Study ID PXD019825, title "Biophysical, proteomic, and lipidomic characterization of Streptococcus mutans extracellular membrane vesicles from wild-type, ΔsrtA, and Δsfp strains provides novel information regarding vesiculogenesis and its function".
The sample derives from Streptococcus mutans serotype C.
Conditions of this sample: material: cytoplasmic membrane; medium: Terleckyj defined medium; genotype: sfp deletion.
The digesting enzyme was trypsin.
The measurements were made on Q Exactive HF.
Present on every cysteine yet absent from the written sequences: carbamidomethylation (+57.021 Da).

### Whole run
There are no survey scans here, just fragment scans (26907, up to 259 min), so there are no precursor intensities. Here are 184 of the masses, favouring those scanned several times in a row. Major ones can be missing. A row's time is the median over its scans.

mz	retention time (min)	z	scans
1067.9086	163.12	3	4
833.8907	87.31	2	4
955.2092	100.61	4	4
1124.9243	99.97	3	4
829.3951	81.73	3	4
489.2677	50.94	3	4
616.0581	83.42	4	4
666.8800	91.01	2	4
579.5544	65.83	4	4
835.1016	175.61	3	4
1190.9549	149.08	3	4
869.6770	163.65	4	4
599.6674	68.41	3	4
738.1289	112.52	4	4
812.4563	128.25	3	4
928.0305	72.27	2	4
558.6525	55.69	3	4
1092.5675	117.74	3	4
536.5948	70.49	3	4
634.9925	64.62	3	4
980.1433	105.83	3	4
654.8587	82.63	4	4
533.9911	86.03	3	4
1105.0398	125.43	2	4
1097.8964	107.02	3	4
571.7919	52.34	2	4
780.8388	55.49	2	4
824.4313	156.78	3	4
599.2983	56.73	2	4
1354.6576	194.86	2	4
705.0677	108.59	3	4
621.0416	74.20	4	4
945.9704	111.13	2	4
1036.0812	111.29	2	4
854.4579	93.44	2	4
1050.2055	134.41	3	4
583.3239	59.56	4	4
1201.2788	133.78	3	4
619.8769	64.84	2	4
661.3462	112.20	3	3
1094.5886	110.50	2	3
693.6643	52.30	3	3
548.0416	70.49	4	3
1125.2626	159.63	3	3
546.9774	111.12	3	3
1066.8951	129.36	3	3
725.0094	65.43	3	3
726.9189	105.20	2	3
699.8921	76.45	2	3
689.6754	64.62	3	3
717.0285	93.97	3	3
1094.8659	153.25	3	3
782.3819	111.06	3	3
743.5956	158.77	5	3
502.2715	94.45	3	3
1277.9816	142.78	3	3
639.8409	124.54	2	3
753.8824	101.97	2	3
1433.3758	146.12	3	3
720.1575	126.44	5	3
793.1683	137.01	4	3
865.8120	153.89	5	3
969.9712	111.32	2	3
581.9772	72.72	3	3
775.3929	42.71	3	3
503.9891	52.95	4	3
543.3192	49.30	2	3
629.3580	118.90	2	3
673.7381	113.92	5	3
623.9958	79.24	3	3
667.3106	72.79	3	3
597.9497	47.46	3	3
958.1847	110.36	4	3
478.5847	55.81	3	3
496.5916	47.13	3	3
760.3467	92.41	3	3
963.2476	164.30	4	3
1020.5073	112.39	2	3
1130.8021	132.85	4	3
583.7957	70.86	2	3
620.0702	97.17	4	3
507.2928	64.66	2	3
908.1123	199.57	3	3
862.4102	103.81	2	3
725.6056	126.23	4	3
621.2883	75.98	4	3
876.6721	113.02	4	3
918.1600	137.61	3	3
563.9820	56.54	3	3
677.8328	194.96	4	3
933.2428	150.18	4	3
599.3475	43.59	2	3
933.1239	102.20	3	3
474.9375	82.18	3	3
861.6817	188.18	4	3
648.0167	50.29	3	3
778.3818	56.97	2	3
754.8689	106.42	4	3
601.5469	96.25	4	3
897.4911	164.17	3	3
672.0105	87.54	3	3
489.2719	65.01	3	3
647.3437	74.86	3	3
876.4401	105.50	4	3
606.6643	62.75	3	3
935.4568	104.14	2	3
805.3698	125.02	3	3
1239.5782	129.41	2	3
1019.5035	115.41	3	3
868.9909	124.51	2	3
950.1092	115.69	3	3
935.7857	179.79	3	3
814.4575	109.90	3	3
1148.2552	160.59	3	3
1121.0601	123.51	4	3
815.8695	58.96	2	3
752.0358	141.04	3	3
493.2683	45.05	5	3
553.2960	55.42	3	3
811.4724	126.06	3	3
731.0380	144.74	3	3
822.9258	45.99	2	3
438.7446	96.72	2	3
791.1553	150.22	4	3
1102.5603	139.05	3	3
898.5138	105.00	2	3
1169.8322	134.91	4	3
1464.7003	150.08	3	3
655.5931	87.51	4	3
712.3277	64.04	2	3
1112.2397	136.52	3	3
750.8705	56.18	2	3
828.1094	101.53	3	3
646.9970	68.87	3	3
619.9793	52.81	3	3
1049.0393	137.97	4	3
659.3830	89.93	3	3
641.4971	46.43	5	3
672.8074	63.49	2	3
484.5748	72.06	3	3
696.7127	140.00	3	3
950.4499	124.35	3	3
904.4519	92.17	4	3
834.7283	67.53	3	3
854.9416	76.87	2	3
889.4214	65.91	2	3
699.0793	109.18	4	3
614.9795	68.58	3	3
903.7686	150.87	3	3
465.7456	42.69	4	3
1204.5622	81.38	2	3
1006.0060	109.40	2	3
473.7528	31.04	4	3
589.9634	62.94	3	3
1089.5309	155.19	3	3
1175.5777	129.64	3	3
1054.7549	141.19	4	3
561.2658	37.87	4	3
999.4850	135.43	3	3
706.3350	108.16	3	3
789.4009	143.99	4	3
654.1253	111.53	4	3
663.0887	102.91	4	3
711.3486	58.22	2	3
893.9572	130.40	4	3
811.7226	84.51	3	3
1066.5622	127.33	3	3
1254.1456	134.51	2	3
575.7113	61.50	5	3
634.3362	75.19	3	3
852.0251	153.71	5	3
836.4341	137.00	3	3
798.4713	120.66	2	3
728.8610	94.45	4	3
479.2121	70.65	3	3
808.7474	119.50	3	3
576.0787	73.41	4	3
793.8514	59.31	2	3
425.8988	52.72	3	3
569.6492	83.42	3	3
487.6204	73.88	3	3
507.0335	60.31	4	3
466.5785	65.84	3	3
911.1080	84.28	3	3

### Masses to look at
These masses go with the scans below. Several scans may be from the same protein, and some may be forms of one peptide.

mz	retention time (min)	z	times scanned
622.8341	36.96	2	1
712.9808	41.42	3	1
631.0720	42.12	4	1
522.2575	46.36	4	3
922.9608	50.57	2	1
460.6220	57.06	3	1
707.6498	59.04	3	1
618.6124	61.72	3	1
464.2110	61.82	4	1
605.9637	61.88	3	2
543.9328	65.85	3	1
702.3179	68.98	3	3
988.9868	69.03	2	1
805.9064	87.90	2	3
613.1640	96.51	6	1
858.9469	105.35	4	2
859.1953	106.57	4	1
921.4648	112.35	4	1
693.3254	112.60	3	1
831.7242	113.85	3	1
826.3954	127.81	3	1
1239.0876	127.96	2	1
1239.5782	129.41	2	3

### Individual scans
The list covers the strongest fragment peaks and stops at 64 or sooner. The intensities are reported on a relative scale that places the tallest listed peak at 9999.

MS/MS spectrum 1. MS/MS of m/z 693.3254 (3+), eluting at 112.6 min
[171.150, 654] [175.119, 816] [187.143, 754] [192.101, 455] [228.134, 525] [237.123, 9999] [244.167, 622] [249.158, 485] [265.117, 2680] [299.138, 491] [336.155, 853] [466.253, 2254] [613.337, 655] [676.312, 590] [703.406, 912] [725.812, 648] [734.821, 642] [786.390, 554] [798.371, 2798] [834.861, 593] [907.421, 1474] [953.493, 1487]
Leading candidate: TYAFPFGIESQVLYYNK, carrying a calcium ion in place of two protons (+37.947 Da) at an undetermined site
Estimated confidence: uncertain
Assignments: y11++ (676.31) | y13++ (798.37) | y15++ (907.42) | b2 (265.12) | b3 (336.16) | a2 (237.12) | internal QV (228.13)

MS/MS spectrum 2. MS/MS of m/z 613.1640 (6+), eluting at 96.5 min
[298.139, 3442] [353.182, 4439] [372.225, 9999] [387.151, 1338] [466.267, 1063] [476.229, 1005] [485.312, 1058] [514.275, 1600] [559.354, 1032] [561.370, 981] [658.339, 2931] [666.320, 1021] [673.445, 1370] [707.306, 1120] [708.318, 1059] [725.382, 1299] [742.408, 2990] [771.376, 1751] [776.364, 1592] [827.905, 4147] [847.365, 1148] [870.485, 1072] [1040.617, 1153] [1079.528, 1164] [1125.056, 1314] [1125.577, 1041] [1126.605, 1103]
Leading candidate: IKKDPSTAADVFSLPHDQLGQLVDSGVIQEIPQK
Estimated confidence: uncertain
Assignments: y3 (372.23) | y6 (742.41) | b4 (485.31) | b10++ (514.28) | b11 (1126.61) | y6-NH3 (725.38)

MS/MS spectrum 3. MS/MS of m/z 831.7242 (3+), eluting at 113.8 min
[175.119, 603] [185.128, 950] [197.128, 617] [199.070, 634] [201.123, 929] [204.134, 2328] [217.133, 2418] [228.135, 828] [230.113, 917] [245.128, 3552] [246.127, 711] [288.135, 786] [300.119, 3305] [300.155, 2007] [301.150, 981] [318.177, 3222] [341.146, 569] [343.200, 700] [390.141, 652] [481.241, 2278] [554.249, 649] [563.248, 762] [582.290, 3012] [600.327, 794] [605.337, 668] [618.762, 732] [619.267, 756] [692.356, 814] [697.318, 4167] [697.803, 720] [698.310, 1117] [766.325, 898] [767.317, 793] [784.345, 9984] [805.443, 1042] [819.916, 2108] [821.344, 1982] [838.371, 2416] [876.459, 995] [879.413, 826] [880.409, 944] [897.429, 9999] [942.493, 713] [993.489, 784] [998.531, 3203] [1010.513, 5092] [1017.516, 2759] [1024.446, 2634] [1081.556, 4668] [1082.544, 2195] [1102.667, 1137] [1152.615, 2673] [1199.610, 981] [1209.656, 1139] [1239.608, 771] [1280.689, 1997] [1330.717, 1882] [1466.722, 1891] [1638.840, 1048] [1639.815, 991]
Leading candidate: LNQM[Oxidation]STFWTESAAILSDTYNGK
Estimated confidence: secure
Assignments: y2 (204.13) | y3 (318.18) | y4 (481.24) | y5 (582.29) | y6 (697.32) | y7 (784.35) | y8 (897.43) | y9 (1010.51) | y10 (1081.56) | y12 (1239.61) | b2 (228.14) | b7 (838.37) | b8 (1024.45) | y3-NH3 (301.15) | y7-H2O (766.33) | y7-NH3 (767.32) | y8-H2O (879.41) | y8-NH3 (880.41) | y9-NH3 (993.49) | b7-NH3 (821.34) | internal AI (185.13) | internal LS (201.12) | internal SAA (230.11) | internal WT (288.14) | internal NQM[Oxidation] (390.14)

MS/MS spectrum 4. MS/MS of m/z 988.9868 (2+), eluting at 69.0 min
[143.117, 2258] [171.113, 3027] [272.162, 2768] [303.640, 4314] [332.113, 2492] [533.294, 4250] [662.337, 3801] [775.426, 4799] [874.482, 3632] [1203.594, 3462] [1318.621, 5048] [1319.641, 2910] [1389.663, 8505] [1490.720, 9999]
Leading candidate: GITSQTADN[Deamidated]DVVIESDLAK
Estimated confidence: probable
Assignments: y5 (533.29) | y6 (662.34) | y7 (775.43) | y8 (874.48) | y11 (1203.59) | y12 (1318.62) | y13 (1389.66) | y14 (1490.72) | b2 (171.11) | b3 (272.16) | a2 (143.12)

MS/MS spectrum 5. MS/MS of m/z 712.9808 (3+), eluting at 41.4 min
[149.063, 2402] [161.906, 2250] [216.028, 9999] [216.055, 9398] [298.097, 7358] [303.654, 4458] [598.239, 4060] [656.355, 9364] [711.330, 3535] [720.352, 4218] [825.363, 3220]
Leading candidate: CHGSGVINM[Oxidation]DTQTPLGM[Oxidation]MR
Estimated confidence: uncertain
Also possible: CHGSGVINM[Oxidation]DTQTPLGMM[Oxidation]R - uncertain
The fragments leave the site open.
Assignments (first sequence): y6 (720.35) | b2 (298.10) | b6 (598.24) | b7 (711.33) | b8 (825.36) | y6-CH4SO (656.36)

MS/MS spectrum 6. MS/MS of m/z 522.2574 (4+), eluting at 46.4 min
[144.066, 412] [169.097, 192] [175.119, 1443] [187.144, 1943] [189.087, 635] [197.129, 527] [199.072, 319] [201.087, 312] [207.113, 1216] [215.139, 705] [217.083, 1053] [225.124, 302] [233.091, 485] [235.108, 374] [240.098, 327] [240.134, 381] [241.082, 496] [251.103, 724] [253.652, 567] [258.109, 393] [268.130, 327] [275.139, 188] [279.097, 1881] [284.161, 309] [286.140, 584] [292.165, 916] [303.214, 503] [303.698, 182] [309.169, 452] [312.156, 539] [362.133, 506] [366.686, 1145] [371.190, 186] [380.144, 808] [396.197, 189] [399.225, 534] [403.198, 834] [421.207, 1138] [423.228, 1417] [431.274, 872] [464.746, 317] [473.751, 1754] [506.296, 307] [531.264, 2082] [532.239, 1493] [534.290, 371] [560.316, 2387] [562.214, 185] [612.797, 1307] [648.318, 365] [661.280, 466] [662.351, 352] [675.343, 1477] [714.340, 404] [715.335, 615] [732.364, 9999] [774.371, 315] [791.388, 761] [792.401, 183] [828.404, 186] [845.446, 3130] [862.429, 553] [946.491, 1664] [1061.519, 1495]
Leading candidate: YKEIQEAYDTLGDEQKR
Estimated confidence: secure
Assignments: y1 (175.12) | y2 (303.21) | y3 (431.27) | y4 (560.32) | y5 (675.34) | y6 (732.36) | y6++ (366.69) | y7 (845.45) | y7++ (423.23) | y8 (946.49) | y8++ (473.75) | y9 (1061.52) | y9++ (531.26) | y10++ (612.80) | y11++ (648.32) | b2 (292.17) | b3 (421.21) | b4 (534.29) | b5 (662.35) | b6 (791.39) | b6++ (396.20) | b7 (862.43) | y6-NH3 (715.34) | y8-H2O++ (464.75) | b2-NH3 (275.14) | b3-H2O (403.20) | b6-NH3 (774.37) | a4 (506.30) | internal TL-CO (187.14) | internal DT-CO (189.09) | internal TL-H2O (197.13) | internal DT-H2O (199.07) | internal EA (201.09) | internal AY-CO (207.11) | internal TL (215.14) | internal DT (217.08) | internal AY (235.11) | internal QE-H2O (240.10) | internal YD-CO (251.10) | internal QE (258.11) | internal YD (279.10) | internal LGD (286.14) | internal YDT-H2O (362.13) | internal EIQ (371.19) | internal YDT (380.14)

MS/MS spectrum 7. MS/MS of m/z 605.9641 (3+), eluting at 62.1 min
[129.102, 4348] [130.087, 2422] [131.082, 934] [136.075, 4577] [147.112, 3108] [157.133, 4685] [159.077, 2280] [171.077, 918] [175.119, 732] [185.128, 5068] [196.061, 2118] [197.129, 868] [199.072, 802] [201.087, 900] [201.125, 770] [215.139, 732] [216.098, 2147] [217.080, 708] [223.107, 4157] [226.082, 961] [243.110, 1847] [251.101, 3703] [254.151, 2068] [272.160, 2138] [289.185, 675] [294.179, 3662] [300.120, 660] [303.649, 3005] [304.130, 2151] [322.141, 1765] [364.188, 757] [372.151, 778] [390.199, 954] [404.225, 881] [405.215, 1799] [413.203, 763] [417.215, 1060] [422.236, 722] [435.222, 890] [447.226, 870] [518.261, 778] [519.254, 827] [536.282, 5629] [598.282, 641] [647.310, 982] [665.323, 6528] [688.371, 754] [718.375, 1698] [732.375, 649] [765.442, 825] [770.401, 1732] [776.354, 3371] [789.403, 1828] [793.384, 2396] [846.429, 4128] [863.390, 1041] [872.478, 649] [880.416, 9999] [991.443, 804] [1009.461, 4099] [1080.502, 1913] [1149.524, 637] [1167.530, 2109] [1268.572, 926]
Leading candidate: LASYLTSAESQENQFK
Estimated confidence: secure
Assignments: y1 (147.11) | y2 (294.18) | y3 (422.24) | y4 (536.28) | y5 (665.32) | y6 (793.38) | y7 (880.42) | y8 (1009.46) | y9 (1080.50) | y10 (1167.53) | y11 (1268.57) | b2 (185.13) | b3 (272.16) | b4 (435.22) | y1-H2O (129.10) | y1-NH3 (130.09) | y3-NH3 (405.22) | y4-NH3 (519.25) | y5-H2O (647.31) | y6-NH3 (776.35) | y7-NH3 (863.39) | y8-H2O (991.44) | y10-H2O (1149.52) | b3-H2O (254.15) | b4-H2O (417.22) | b7-H2O (718.38) | b8-H2O (789.40) | a2 (157.13) | internal AS-CO (131.08) | internal AS (159.08) | internal LT-H2O (197.13) | internal ES-H2O (199.07) | internal AE (201.09) | internal LT (215.14) | internal SQ (216.10) | internal ES (217.08) | internal SY-CO (223.11) | internal NQ (243.11) | internal SY (251.10) | internal ASY-H2O (304.13) | internal ASY (322.14) | internal SYL (364.19) | internal QEN (372.15) | Imm-Y (136.08)

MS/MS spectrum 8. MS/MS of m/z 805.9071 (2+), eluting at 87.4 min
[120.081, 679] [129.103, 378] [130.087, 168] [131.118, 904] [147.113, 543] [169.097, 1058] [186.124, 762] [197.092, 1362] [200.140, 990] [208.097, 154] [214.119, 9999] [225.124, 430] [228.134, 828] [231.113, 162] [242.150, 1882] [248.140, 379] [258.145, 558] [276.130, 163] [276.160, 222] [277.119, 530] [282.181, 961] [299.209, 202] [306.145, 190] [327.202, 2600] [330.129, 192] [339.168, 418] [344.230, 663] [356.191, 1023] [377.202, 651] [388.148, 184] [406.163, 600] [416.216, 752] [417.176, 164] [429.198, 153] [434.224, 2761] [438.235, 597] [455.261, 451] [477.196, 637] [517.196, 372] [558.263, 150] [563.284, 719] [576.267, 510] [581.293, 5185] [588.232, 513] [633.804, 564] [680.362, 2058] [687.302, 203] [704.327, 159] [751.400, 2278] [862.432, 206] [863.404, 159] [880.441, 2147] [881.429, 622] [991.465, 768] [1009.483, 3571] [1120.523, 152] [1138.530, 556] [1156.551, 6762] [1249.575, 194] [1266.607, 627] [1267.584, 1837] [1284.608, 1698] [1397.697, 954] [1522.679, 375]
Leading candidate: VNLQFEEAVFGTEK
Estimated confidence: secure
Assignments: y1 (147.11) | y3 (377.20) | y4 (434.22) | y5 (581.29) | y6 (680.36) | y7 (751.40) | y8 (880.44) | y9 (1009.48) | y10 (1156.55) | y11 (1284.61) | y12 (1397.70) | b2 (214.12) | b3 (327.20) | b4 (455.26) | y1-H2O (129.10) | y1-NH3 (130.09) | y2-H2O (258.15) | y4-H2O (416.22) | y5-H2O (563.28) | y8-H2O (862.43) | y9-H2O (991.47) | y11-H2O (1266.61) | y11-NH3 (1267.58) | y11-H2O++ (633.80) | b2-NH3 (197.09) | b4-NH3 (438.24) | a2 (186.12) | a3 (299.21) | internal NL-CO (200.14) | internal NL (228.13) | internal LQ (242.15) | internal FE (277.12) | internal FGT (306.15) | internal EEA (330.13) | internal NLQ (356.19) | internal FEE-H2O (388.15) | internal FEE (406.16) | internal EEAV (429.20) | internal FEEA (477.20) | Imm-F (120.08)

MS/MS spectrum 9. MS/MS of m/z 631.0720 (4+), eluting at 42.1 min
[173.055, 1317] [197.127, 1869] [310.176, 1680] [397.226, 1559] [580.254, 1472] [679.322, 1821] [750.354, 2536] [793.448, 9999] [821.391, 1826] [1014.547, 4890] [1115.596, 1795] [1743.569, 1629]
Leading candidate: GN[Deamidated]GQGDQHVTVNVVTPTKLNDAQK
Estimated confidence: uncertain
Assignments: y9 (1014.55) | y10 (1115.60) | b2 (173.06)

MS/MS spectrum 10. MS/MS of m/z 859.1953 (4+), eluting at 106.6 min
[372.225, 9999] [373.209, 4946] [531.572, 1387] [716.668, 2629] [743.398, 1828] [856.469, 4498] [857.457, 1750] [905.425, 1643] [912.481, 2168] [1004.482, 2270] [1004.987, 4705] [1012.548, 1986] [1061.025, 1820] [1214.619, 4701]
Leading candidate: KDPSTAADVFSLPHDQLGQLVDSGVIQ[Deamidated]EIPQK
Estimated confidence: outside chance
Also possible: KDPSTAADVFSLPHDQLGQLVDSGVIQEIPQ[Deamidated]K - outside chance
The fragments leave the site open.
Assignments (first sequence): y3 (372.23) | y6 (743.40) | y7 (856.47) | y9 (1012.55) | y11 (1214.62) | b19++ (1004.48) | b20++ (1061.03) | b19++ isotope (1004.99)

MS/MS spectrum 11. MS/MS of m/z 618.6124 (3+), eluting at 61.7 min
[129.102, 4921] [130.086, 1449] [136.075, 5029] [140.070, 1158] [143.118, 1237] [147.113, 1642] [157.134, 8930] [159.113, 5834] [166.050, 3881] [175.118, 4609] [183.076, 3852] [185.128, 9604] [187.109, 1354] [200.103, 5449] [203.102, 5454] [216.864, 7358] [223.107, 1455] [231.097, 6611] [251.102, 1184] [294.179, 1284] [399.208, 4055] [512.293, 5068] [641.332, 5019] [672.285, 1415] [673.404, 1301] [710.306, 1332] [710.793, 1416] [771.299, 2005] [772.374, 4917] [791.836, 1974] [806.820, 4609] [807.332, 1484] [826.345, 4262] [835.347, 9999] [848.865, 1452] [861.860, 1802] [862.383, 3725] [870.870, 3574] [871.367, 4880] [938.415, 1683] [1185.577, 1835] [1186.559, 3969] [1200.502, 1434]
Leading candidate: LASYLTSAESQENQFK and a calcium ion in place of two protons (+37.947 Da), position not fixed by the fragments
Estimated confidence: uncertain
Assignments: y1 (147.11) | y2 (294.18) | y12++ (710.31) | y13++ (791.84) | y14++ (835.35) | y15++ (870.87) | b2 (185.13) | y1-H2O (129.10) | y1-NH3 (130.09) | y14-H2O++ (826.35) | y15-H2O++ (861.86) | a2 (157.13) | Imm-Y (136.08) | y15++ isotope (871.37)

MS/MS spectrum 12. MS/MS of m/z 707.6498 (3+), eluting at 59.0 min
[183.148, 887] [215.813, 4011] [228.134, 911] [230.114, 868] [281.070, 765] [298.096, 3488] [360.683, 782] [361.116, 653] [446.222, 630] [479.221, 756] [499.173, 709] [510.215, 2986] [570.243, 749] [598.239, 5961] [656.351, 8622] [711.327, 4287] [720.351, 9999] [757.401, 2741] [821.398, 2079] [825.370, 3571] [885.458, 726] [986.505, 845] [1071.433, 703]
Leading candidate: CHGSGVINMDTQTPLGMM[Oxidation]R
Estimated confidence: uncertain
Also possible: CHGSGVINMDTQTPLGM[Oxidation]MR - uncertain
The fragments leave the site open.
Assignments (first sequence): y4 (510.22) | y6 (720.35) | y6++ (360.68) | y7 (821.40) | b2 (298.10) | b5 (499.17) | b6 (598.24) | b7 (711.33) | b8 (825.37) | b10 (1071.43) | y6-CH4SO (656.35) | y7-CH4SO (757.40) | y8-CH4SO (885.46) | y9-CH4SO (986.51) | a6 (570.24) | internal IN (228.13) | internal TQ (230.11) | internal NMD (361.12)

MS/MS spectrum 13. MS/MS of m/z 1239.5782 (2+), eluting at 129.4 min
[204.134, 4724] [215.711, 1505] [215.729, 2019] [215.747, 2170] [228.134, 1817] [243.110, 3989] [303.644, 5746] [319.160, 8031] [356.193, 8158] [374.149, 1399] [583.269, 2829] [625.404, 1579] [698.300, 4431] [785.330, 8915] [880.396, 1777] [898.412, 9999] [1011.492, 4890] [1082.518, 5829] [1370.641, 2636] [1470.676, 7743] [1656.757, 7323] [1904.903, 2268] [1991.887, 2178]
Leading candidate: LNQMSTFWTESAAILSDTYN[Deamidated]GK
Estimated confidence: secure
Assignments: y2 (204.13) | y3 (319.16) | y5 (583.27) | y6 (698.30) | y7 (785.33) | y8 (898.41) | y9 (1011.49) | y10 (1082.52) | y14 (1470.68) | y15 (1656.76) | y17 (1904.90) | y18 (1991.89) | b2 (228.13) | b3 (356.19) | y8-H2O (880.40) | internal NQ (243.11) | internal NQM (374.15)

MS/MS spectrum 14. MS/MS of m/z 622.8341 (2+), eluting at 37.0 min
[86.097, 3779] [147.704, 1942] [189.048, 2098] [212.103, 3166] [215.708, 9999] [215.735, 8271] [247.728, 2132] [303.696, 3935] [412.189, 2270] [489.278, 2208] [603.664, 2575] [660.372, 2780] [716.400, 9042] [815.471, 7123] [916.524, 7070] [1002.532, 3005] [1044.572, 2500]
Leading candidate: EAGATVNLQVSR
Estimated confidence: probable
Assignments: y4 (489.28) | y6 (716.40) | y7 (815.47) | y8 (916.52) | y10 (1044.57) | b5-H2O (412.19) | Imm-L/I (86.10)

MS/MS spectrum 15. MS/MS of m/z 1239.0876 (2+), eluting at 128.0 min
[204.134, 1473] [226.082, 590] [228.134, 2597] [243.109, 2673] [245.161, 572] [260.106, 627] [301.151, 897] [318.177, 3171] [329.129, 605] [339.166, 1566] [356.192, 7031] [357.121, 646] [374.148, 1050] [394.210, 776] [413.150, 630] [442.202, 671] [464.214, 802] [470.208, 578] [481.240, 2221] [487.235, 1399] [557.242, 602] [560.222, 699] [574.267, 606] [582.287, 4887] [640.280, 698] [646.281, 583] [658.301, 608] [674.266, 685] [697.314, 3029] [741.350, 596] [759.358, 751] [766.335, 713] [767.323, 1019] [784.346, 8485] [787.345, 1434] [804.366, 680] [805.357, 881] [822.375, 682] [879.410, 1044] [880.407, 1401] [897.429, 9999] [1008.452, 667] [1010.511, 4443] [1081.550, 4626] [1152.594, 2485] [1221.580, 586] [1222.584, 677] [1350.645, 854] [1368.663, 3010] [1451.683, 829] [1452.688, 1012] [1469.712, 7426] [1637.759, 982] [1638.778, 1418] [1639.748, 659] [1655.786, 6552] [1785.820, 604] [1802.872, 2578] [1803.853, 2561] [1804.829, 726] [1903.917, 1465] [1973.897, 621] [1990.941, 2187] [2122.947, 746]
Relative to scan 13, this peptide measures about 0.98 Da lighter. Recurring here: scan 13's b2, b3 and y2. Moved by the same mass: scan 13's y3 to 318.18, y5 to 582.29, y6 to 697.31, y7 to 784.35, y8 to 897.43.
Leading candidate: LNQMSTFWTESAAILSDTYNGK
Estimated confidence: secure
Assignments: y2 (204.13) | y3 (318.18) | y4 (481.24) | y5 (582.29) | y6 (697.31) | y7 (784.35) | y8 (897.43) | y9 (1010.51) | y10 (1081.55) | y11 (1152.59) | y13 (1368.66) | y14 (1469.71) | y15 (1655.79) | y16 (1802.87) | y17 (1903.92) | y18 (1990.94) | b2 (228.13) | b3 (356.19) | b4 (487.24) | b5 (574.27) | b7 (822.38) | b8 (1008.45) | y3-NH3 (301.15) | y4-NH3 (464.21) | y7-H2O (766.34) | y7-NH3 (767.32) | y8-H2O (879.41) | y8-NH3 (880.41) | y12-NH3 (1222.58) | y13-H2O (1350.65) | y14-H2O (1451.68) | y14-NH3 (1452.69) | y15-NH3 (1638.78) | y16-NH3 (1785.82) | y18-NH3 (1973.90) | b3-NH3 (339.17) | b4-NH3 (470.21) | b5-NH3 (557.24) | b7-H2O (804.37) | b7-NH3 (805.36) | internal NQ (243.11) | internal QM (260.11) | internal NQM (374.15)

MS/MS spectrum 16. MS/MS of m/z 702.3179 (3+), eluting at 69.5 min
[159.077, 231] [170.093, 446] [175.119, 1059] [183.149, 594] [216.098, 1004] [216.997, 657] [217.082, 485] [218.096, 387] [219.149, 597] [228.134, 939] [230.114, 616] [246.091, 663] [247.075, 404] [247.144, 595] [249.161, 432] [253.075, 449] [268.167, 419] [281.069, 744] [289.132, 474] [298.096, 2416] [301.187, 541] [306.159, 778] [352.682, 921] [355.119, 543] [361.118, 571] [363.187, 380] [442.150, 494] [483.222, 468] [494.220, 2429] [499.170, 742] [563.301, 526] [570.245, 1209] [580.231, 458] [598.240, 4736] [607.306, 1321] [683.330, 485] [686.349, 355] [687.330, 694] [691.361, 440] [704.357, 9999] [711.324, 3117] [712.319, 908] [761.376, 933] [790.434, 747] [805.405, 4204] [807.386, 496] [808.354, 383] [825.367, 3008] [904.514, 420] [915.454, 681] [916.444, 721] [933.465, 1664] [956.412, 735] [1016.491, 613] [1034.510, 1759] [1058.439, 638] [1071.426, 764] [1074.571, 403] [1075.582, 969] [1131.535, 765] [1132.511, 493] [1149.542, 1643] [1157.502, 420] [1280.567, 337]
Leading candidate: CHGSGVINMDTQTPLGMMR
Estimated confidence: secure
Assignments: y1 (175.12) | y2 (306.16) | y4 (494.22) | y5 (607.31) | y6 (704.36) | y6++ (352.68) | y7 (805.41) | y8 (933.47) | y9 (1034.51) | y10 (1149.54) | y11 (1280.57) | b2 (298.10) | b3 (355.12) | b4 (442.15) | b5 (499.17) | b6 (598.24) | b7 (711.32) | b8 (825.37) | b9 (956.41) | b10 (1071.43) | y2-NH3 (289.13) | y6-NH3 (687.33) | y8-H2O (915.45) | y8-NH3 (916.44) | y9-H2O (1016.49) | y10-H2O (1131.54) | y10-NH3 (1132.51) | b6-H2O (580.23) | a6 (570.25) | a7 (683.33) | internal DT (217.08) | internal NM-CO (218.10) | internal IN (228.13) | internal TQ (230.11) | internal NM (246.09) | internal MD (247.08) | internal PLG (268.17) | internal NMD (361.12)
Apparently also in the isolation window: TGGLGNLVQSIDTK [z=2] - b2 (159.08) | b3 (216.10) | y3 (363.19) | y5 (563.30) | y6 (691.36) | y7 (790.43) | y10 (1074.57)

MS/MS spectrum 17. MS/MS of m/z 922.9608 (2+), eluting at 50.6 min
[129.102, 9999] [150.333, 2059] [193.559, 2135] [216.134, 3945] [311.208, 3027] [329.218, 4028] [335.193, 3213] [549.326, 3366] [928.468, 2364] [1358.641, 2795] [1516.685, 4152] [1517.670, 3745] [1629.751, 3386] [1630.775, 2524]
Leading candidate: SKLSADDVTSYETITSK
Estimated confidence: probable
Assignments: y3 (335.19) | y5 (549.33) | y8 (928.47) | y12 (1358.64) | b2 (216.13) | b3 (329.22) | y1-H2O (129.10) | b3-H2O (311.21)

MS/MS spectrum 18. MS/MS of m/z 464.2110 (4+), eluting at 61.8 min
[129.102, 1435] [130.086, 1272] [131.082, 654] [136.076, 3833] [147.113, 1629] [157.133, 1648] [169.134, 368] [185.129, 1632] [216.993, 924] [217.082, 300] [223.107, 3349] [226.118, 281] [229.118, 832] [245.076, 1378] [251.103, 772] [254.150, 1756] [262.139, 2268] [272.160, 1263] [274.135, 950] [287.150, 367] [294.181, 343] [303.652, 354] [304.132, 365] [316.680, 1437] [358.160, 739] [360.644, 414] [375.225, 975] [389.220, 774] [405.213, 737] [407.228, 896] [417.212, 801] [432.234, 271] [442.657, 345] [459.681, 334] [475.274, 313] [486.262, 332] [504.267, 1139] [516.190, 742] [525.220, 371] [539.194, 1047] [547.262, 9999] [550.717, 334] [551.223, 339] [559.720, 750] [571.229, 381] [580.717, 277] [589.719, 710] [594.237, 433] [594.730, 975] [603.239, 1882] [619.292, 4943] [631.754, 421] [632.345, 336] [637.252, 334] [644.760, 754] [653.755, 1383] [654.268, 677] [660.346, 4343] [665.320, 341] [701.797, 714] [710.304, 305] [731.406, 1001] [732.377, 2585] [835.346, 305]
Against scan 7, this peptide measures about 37.94 Da heavier. The peaks in common include that scan's b2, b3, y1, y2 and y5.
Leading candidate: LASYLTSAESQENQFK with a calcium ion in place of two protons (+37.947 Da); the site is not settled
Estimated confidence: probable
Assignments: y1 (147.11) | y2 (294.18) | y5 (665.32) | y9++ (559.72) | y10++ (603.24) | y11++ (653.76) | y12++ (710.30) | y14++ (835.35) | b2 (185.13) | b3 (272.16) | y1-H2O (129.10) | y1-NH3 (130.09) | y3-NH3 (405.21) | y9-H2O++ (550.72) | y9-NH3++ (551.22) | y10-H2O++ (594.24) | y10-NH3++ (594.73) | y11-H2O++ (644.76) | y12-NH3++ (701.80) | b3-H2O (254.15) | b4-H2O (417.21) | a2 (157.13) | Imm-Y (136.08)

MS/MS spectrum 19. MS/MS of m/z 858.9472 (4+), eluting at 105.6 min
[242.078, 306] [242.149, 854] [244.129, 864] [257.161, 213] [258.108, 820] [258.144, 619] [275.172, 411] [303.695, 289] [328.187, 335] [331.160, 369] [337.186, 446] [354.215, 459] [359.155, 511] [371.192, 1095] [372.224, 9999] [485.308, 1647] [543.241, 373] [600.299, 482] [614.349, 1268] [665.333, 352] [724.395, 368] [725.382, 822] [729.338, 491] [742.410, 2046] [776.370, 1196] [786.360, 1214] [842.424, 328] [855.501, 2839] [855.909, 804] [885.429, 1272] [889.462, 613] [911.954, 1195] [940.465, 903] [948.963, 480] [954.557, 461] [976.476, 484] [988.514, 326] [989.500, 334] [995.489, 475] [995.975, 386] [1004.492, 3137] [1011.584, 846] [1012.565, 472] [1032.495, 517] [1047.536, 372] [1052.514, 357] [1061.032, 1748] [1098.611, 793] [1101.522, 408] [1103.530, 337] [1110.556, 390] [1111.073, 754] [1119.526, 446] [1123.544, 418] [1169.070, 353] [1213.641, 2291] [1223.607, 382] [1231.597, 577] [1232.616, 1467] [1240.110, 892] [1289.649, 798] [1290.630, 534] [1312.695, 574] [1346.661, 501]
Leading candidate: KDPSTAADVFSLPHDQLGQLVDSGVIQEIPQK
Estimated confidence: secure
Assignments: y2 (275.17) | y3 (372.22) | y4 (485.31) | y5 (614.35) | y6 (742.41) | y7 (855.50) | y8 (954.56) | y9 (1011.58) | y10 (1098.61) | y11 (1213.64) | y12 (1312.70) | b2 (244.13) | b6 (600.30) | b8 (786.36) | b9 (885.43) | b10 (1032.50) | b11 (1119.53) | b12 (1232.62) | b13++ (665.33) | b17++ (911.95) | b18++ (940.47) | b19++ (1004.49) | b20++ (1061.03) | b21++ (1110.56) | b24++ (1240.11) | b25++ (1289.65) | y2-H2O (257.16) | y2-NH3 (258.14) | y3-H2O (354.22) | y6-H2O (724.40) | y6-NH3 (725.38) | b11-H2O (1101.52) | b19-H2O++ (995.49) | b19-NH3++ (995.98) | b20-NH3++ (1052.51) | b24-NH3++ (1231.60) | internal QL (242.15) | internal QE (258.11) | internal LVD (328.19) | internal STAA (331.16) | internal TAAD (359.16) | internal IQE (371.19) | internal PSTAAD (543.24)

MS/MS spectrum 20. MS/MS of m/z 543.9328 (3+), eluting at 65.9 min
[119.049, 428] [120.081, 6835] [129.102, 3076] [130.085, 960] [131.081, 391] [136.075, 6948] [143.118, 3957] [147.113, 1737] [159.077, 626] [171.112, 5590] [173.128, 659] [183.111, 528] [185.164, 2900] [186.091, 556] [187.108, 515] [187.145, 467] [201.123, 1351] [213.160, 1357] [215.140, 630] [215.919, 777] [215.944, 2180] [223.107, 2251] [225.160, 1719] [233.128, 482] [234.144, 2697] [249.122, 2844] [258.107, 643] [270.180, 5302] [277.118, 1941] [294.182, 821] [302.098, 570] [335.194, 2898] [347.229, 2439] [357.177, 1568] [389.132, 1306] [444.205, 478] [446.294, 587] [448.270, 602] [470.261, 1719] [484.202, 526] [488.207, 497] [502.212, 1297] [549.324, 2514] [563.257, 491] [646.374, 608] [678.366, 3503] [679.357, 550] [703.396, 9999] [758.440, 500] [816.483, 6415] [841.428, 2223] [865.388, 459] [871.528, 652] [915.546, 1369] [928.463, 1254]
Relative to scan 17, the neutral mass is about 215.13 Da lighter. Shared peaks include that scan's y3, y5 and y8.
Leading candidate: LSADDVTSYETITSK
Estimated confidence: secure
Assignments: y1 (147.11) | y2 (234.14) | y3 (335.19) | y4 (448.27) | y5 (549.32) | y6 (678.37) | y7 (841.43) | y8 (928.46) | b2 (201.12) | b5 (502.21) | y1-H2O (129.10) | y1-NH3 (130.09) | b2-H2O (183.11) | b5-H2O (484.20) | a2 (173.13) | internal ADD (302.10) | internal SADD (389.13) | Imm-Y (136.08)
Apparently also in the isolation window: GLVIGAEVLSK [z=2] - b2 (171.11) | b3 (270.18) | y3 (347.23) | y4 (446.29) | y6 (646.37) | y7 (703.40) | y8 (816.48) | y9 (915.55)

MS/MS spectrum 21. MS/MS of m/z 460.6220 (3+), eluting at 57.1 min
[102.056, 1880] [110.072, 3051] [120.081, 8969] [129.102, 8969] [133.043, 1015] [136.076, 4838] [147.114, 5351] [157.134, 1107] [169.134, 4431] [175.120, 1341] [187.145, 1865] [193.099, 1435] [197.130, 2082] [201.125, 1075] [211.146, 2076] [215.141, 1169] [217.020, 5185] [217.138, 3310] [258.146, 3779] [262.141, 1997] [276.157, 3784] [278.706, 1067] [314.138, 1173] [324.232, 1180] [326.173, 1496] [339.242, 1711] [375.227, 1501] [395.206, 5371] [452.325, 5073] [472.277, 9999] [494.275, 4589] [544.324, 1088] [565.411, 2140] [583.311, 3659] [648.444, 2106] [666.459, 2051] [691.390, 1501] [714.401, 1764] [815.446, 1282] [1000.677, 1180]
Leading candidate: KPLILTIEPVEK
Estimated confidence: secure
Assignments: y1 (147.11) | y2 (276.16) | y3 (375.23) | y4 (472.28) | y6 (714.40) | y7 (815.45) | b3 (339.24) | b4 (452.33) | b5 (565.41) | b6 (666.46) | y1-H2O (129.10) | y2-H2O (258.15) | y5-H2O (583.31) | b6-H2O (648.44) | internal PLI (324.23) | internal EPV (326.17) | Imm-E (102.06)

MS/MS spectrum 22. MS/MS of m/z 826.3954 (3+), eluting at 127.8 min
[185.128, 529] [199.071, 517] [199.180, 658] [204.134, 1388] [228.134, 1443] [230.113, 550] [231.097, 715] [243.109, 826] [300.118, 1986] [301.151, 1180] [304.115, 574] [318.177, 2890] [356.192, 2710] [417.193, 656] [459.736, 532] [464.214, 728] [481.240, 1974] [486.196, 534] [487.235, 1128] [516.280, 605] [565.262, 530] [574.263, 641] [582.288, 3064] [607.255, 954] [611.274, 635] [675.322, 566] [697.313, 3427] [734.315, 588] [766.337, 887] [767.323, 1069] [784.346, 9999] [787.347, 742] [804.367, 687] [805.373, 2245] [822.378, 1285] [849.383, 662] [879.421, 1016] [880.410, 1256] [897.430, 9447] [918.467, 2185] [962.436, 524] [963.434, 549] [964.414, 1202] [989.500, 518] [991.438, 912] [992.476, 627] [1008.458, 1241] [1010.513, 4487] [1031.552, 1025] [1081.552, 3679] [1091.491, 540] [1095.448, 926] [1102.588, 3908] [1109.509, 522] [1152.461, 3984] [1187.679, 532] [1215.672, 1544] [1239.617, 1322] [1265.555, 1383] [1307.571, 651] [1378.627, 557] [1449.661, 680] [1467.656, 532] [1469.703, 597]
Same neutral mass as scan 15, in a different charge state and at about the same time. The peaks in common include scan 15's y4, y5, y6, y7, y8, y9, y10 and y14.
Leading candidate: LNQMSTFWTESAAILSDTYNGK
Estimated confidence: secure
Assignments: y2 (204.13) | y3 (318.18) | y4 (481.24) | y5 (582.29) | y6 (697.31) | y7 (784.35) | y8 (897.43) | y9 (1010.51) | y10 (1081.55) | y12 (1239.62) | y14 (1469.70) | b2 (228.13) | b3 (356.19) | b4 (487.24) | b5 (574.26) | b7 (822.38) | b8 (1008.46) | b9 (1109.51) | b13 (1467.66) | y3-NH3 (301.15) | y4-NH3 (464.21) | y5-NH3 (565.26) | y7-H2O (766.34) | y7-NH3 (767.32) | y8-H2O (879.42) | y8-NH3 (880.41) | b7-H2O (804.37) | b8-NH3 (991.44) | b9-H2O (1091.49) | b11-H2O (1307.57) | internal AI (185.13) | internal SAA (230.11) | internal TE (231.10) | internal NQ (243.11) | internal SDT (304.12)

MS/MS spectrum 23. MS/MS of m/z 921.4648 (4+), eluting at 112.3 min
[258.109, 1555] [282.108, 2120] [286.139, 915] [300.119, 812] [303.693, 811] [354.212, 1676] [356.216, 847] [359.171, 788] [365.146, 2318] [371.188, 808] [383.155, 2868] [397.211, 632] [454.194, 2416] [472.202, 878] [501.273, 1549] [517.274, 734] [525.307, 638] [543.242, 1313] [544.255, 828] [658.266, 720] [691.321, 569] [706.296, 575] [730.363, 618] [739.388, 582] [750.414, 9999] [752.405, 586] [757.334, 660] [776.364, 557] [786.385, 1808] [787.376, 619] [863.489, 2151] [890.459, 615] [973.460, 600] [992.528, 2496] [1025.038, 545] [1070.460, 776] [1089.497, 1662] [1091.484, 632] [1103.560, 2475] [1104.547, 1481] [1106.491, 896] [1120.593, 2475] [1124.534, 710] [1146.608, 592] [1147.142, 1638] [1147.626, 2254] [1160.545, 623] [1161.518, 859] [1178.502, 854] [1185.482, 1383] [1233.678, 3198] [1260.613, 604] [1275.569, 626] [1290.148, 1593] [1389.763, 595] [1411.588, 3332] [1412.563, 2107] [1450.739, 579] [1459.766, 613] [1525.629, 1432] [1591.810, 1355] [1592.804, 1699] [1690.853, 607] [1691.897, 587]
Leading candidate: DPSTAADVFSLPHDQLGQLVDSGVIQEIPQKYSK
Estimated confidence: probable
Assignments: y3 (397.21) | y4 (525.31) | y6 (750.41) | y7 (863.49) | y8 (992.53) | y9 (1120.59) | y10 (1233.68) | y12 (1389.76) | y14 (1591.81) | b3 (300.12) | b5 (472.20) | b6 (543.24) | b7 (658.27) | b8 (757.33) | y9-NH3 (1103.56) | y13-NH3 (1459.77) | b3-H2O (282.11) | b4-H2O (383.16) | b5-H2O (454.19) | internal QE (258.11) | internal PST (286.14) | internal PQK (354.21) | internal IQE (371.19) | internal PQKY (517.27) | y14 isotope (1592.80)
Apparently also in the isolation window: NMITGAAQM[Oxidation]DGAILVVASTDGPMPQTR [z=3] - b3 (359.17) | y4 (501.27) | y7 (786.39) | b8 (787.38) | y10 (1089.50)

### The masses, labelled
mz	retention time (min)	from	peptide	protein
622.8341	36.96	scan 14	EAGATVNLQVSR	ABC transporter permease (A0AAX1K4W8)
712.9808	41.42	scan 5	CHGSGVINM[Oxidation]DTQTPLGM[Oxidation]MR (site uncertain)	dnaJ
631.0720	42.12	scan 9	GN[Deamidated]GQGDQHVTVNVVTPTKLNDAQK (uncertain)	dnaJ, if the peptide is right
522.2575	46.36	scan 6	YKEIQEAYDTLGDEQKR	dnaJ
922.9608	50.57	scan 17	SKLSADDVTSYETITSK	malX
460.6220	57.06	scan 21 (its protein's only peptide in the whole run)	KPLILTIEPVEK	GNAT family N-acetyltransferase (A0AAX1K4I2) (rests on one peptide)
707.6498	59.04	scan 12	CHGSGVINMDTQTPLGMM[Oxidation]R (site uncertain)	dnaJ
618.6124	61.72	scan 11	LASYLTSAESQENQFK with a calcium ion in place of two protons (+37.947 Da) (unlocalised) (only a guess)	malX, if the peptide is right
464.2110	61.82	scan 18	LASYLTSAESQENQFK, carrying a calcium ion in place of two protons (+37.947 Da) at an undetermined site	malX
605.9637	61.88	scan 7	LASYLTSAESQENQFK	malX
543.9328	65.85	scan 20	LSADDVTSYETITSK	malX
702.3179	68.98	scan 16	CHGSGVINMDTQTPLGMMR	dnaJ
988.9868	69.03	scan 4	GITSQTADN[Deamidated]DVVIESDLAK	ABC transporter permease (A0AAX1K4W8)
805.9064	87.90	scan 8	VNLQFEEAVFGTEK	dnaJ
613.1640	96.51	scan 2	IKKDPSTAADVFSLPHDQLGQLVDSGVIQEIPQK (uncertain)	malX, if the peptide is right
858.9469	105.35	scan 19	KDPSTAADVFSLPHDQLGQLVDSGVIQEIPQK	malX
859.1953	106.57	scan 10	KDPSTAADVFSLPHDQLGQLVDSGVIQ[Deamidated]EIPQK (only a guess)	malX, if the peptide is right
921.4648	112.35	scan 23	DPSTAADVFSLPHDQLGQLVDSGVIQEIPQKYSK	malX
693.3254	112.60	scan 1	TYAFPFGIESQVLYYNK + a calcium ion in place of two protons (+37.947 Da) (site open) (only a guess)	malX, if the peptide is right
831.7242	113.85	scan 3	LNQM[Oxidation]STFWTESAAILSDTYNGK	malX
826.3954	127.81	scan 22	LNQMSTFWTESAAILSDTYNGK	malX
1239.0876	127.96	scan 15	LNQMSTFWTESAAILSDTYNGK	malX
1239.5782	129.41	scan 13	LNQMSTFWTESAAILSDTYN[Deamidated]GK	malX

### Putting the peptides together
- Scans 3, 7, 13, 15, 17, 18, 19, 20, 22 and 23: 6 peptides of Maltose/maltodextrin ABC transporter, sugar-binding protein MalX (malX, Q8DT28). These scans cover residues 82-116, 153-169, 314-329 and 373-394 of its 415 residues. Scans 1, 2, 10 and 11 may belong here too.
- Scans 4 and 14: 2 peptides of ABC transporter permease (IGS65_002785, A0AAX1K4W8). These scans cover residues 52-63 and 184-202 of its 502 residues.
- Scans 5, 6, 8, 12 and 16: 3 peptides of Chaperone protein DnaJ (dnaJ, Q8DWH2). These scans cover residues 46-62, 123-136 and 166-184 of its 377 residues. Scan 9 may belong here too.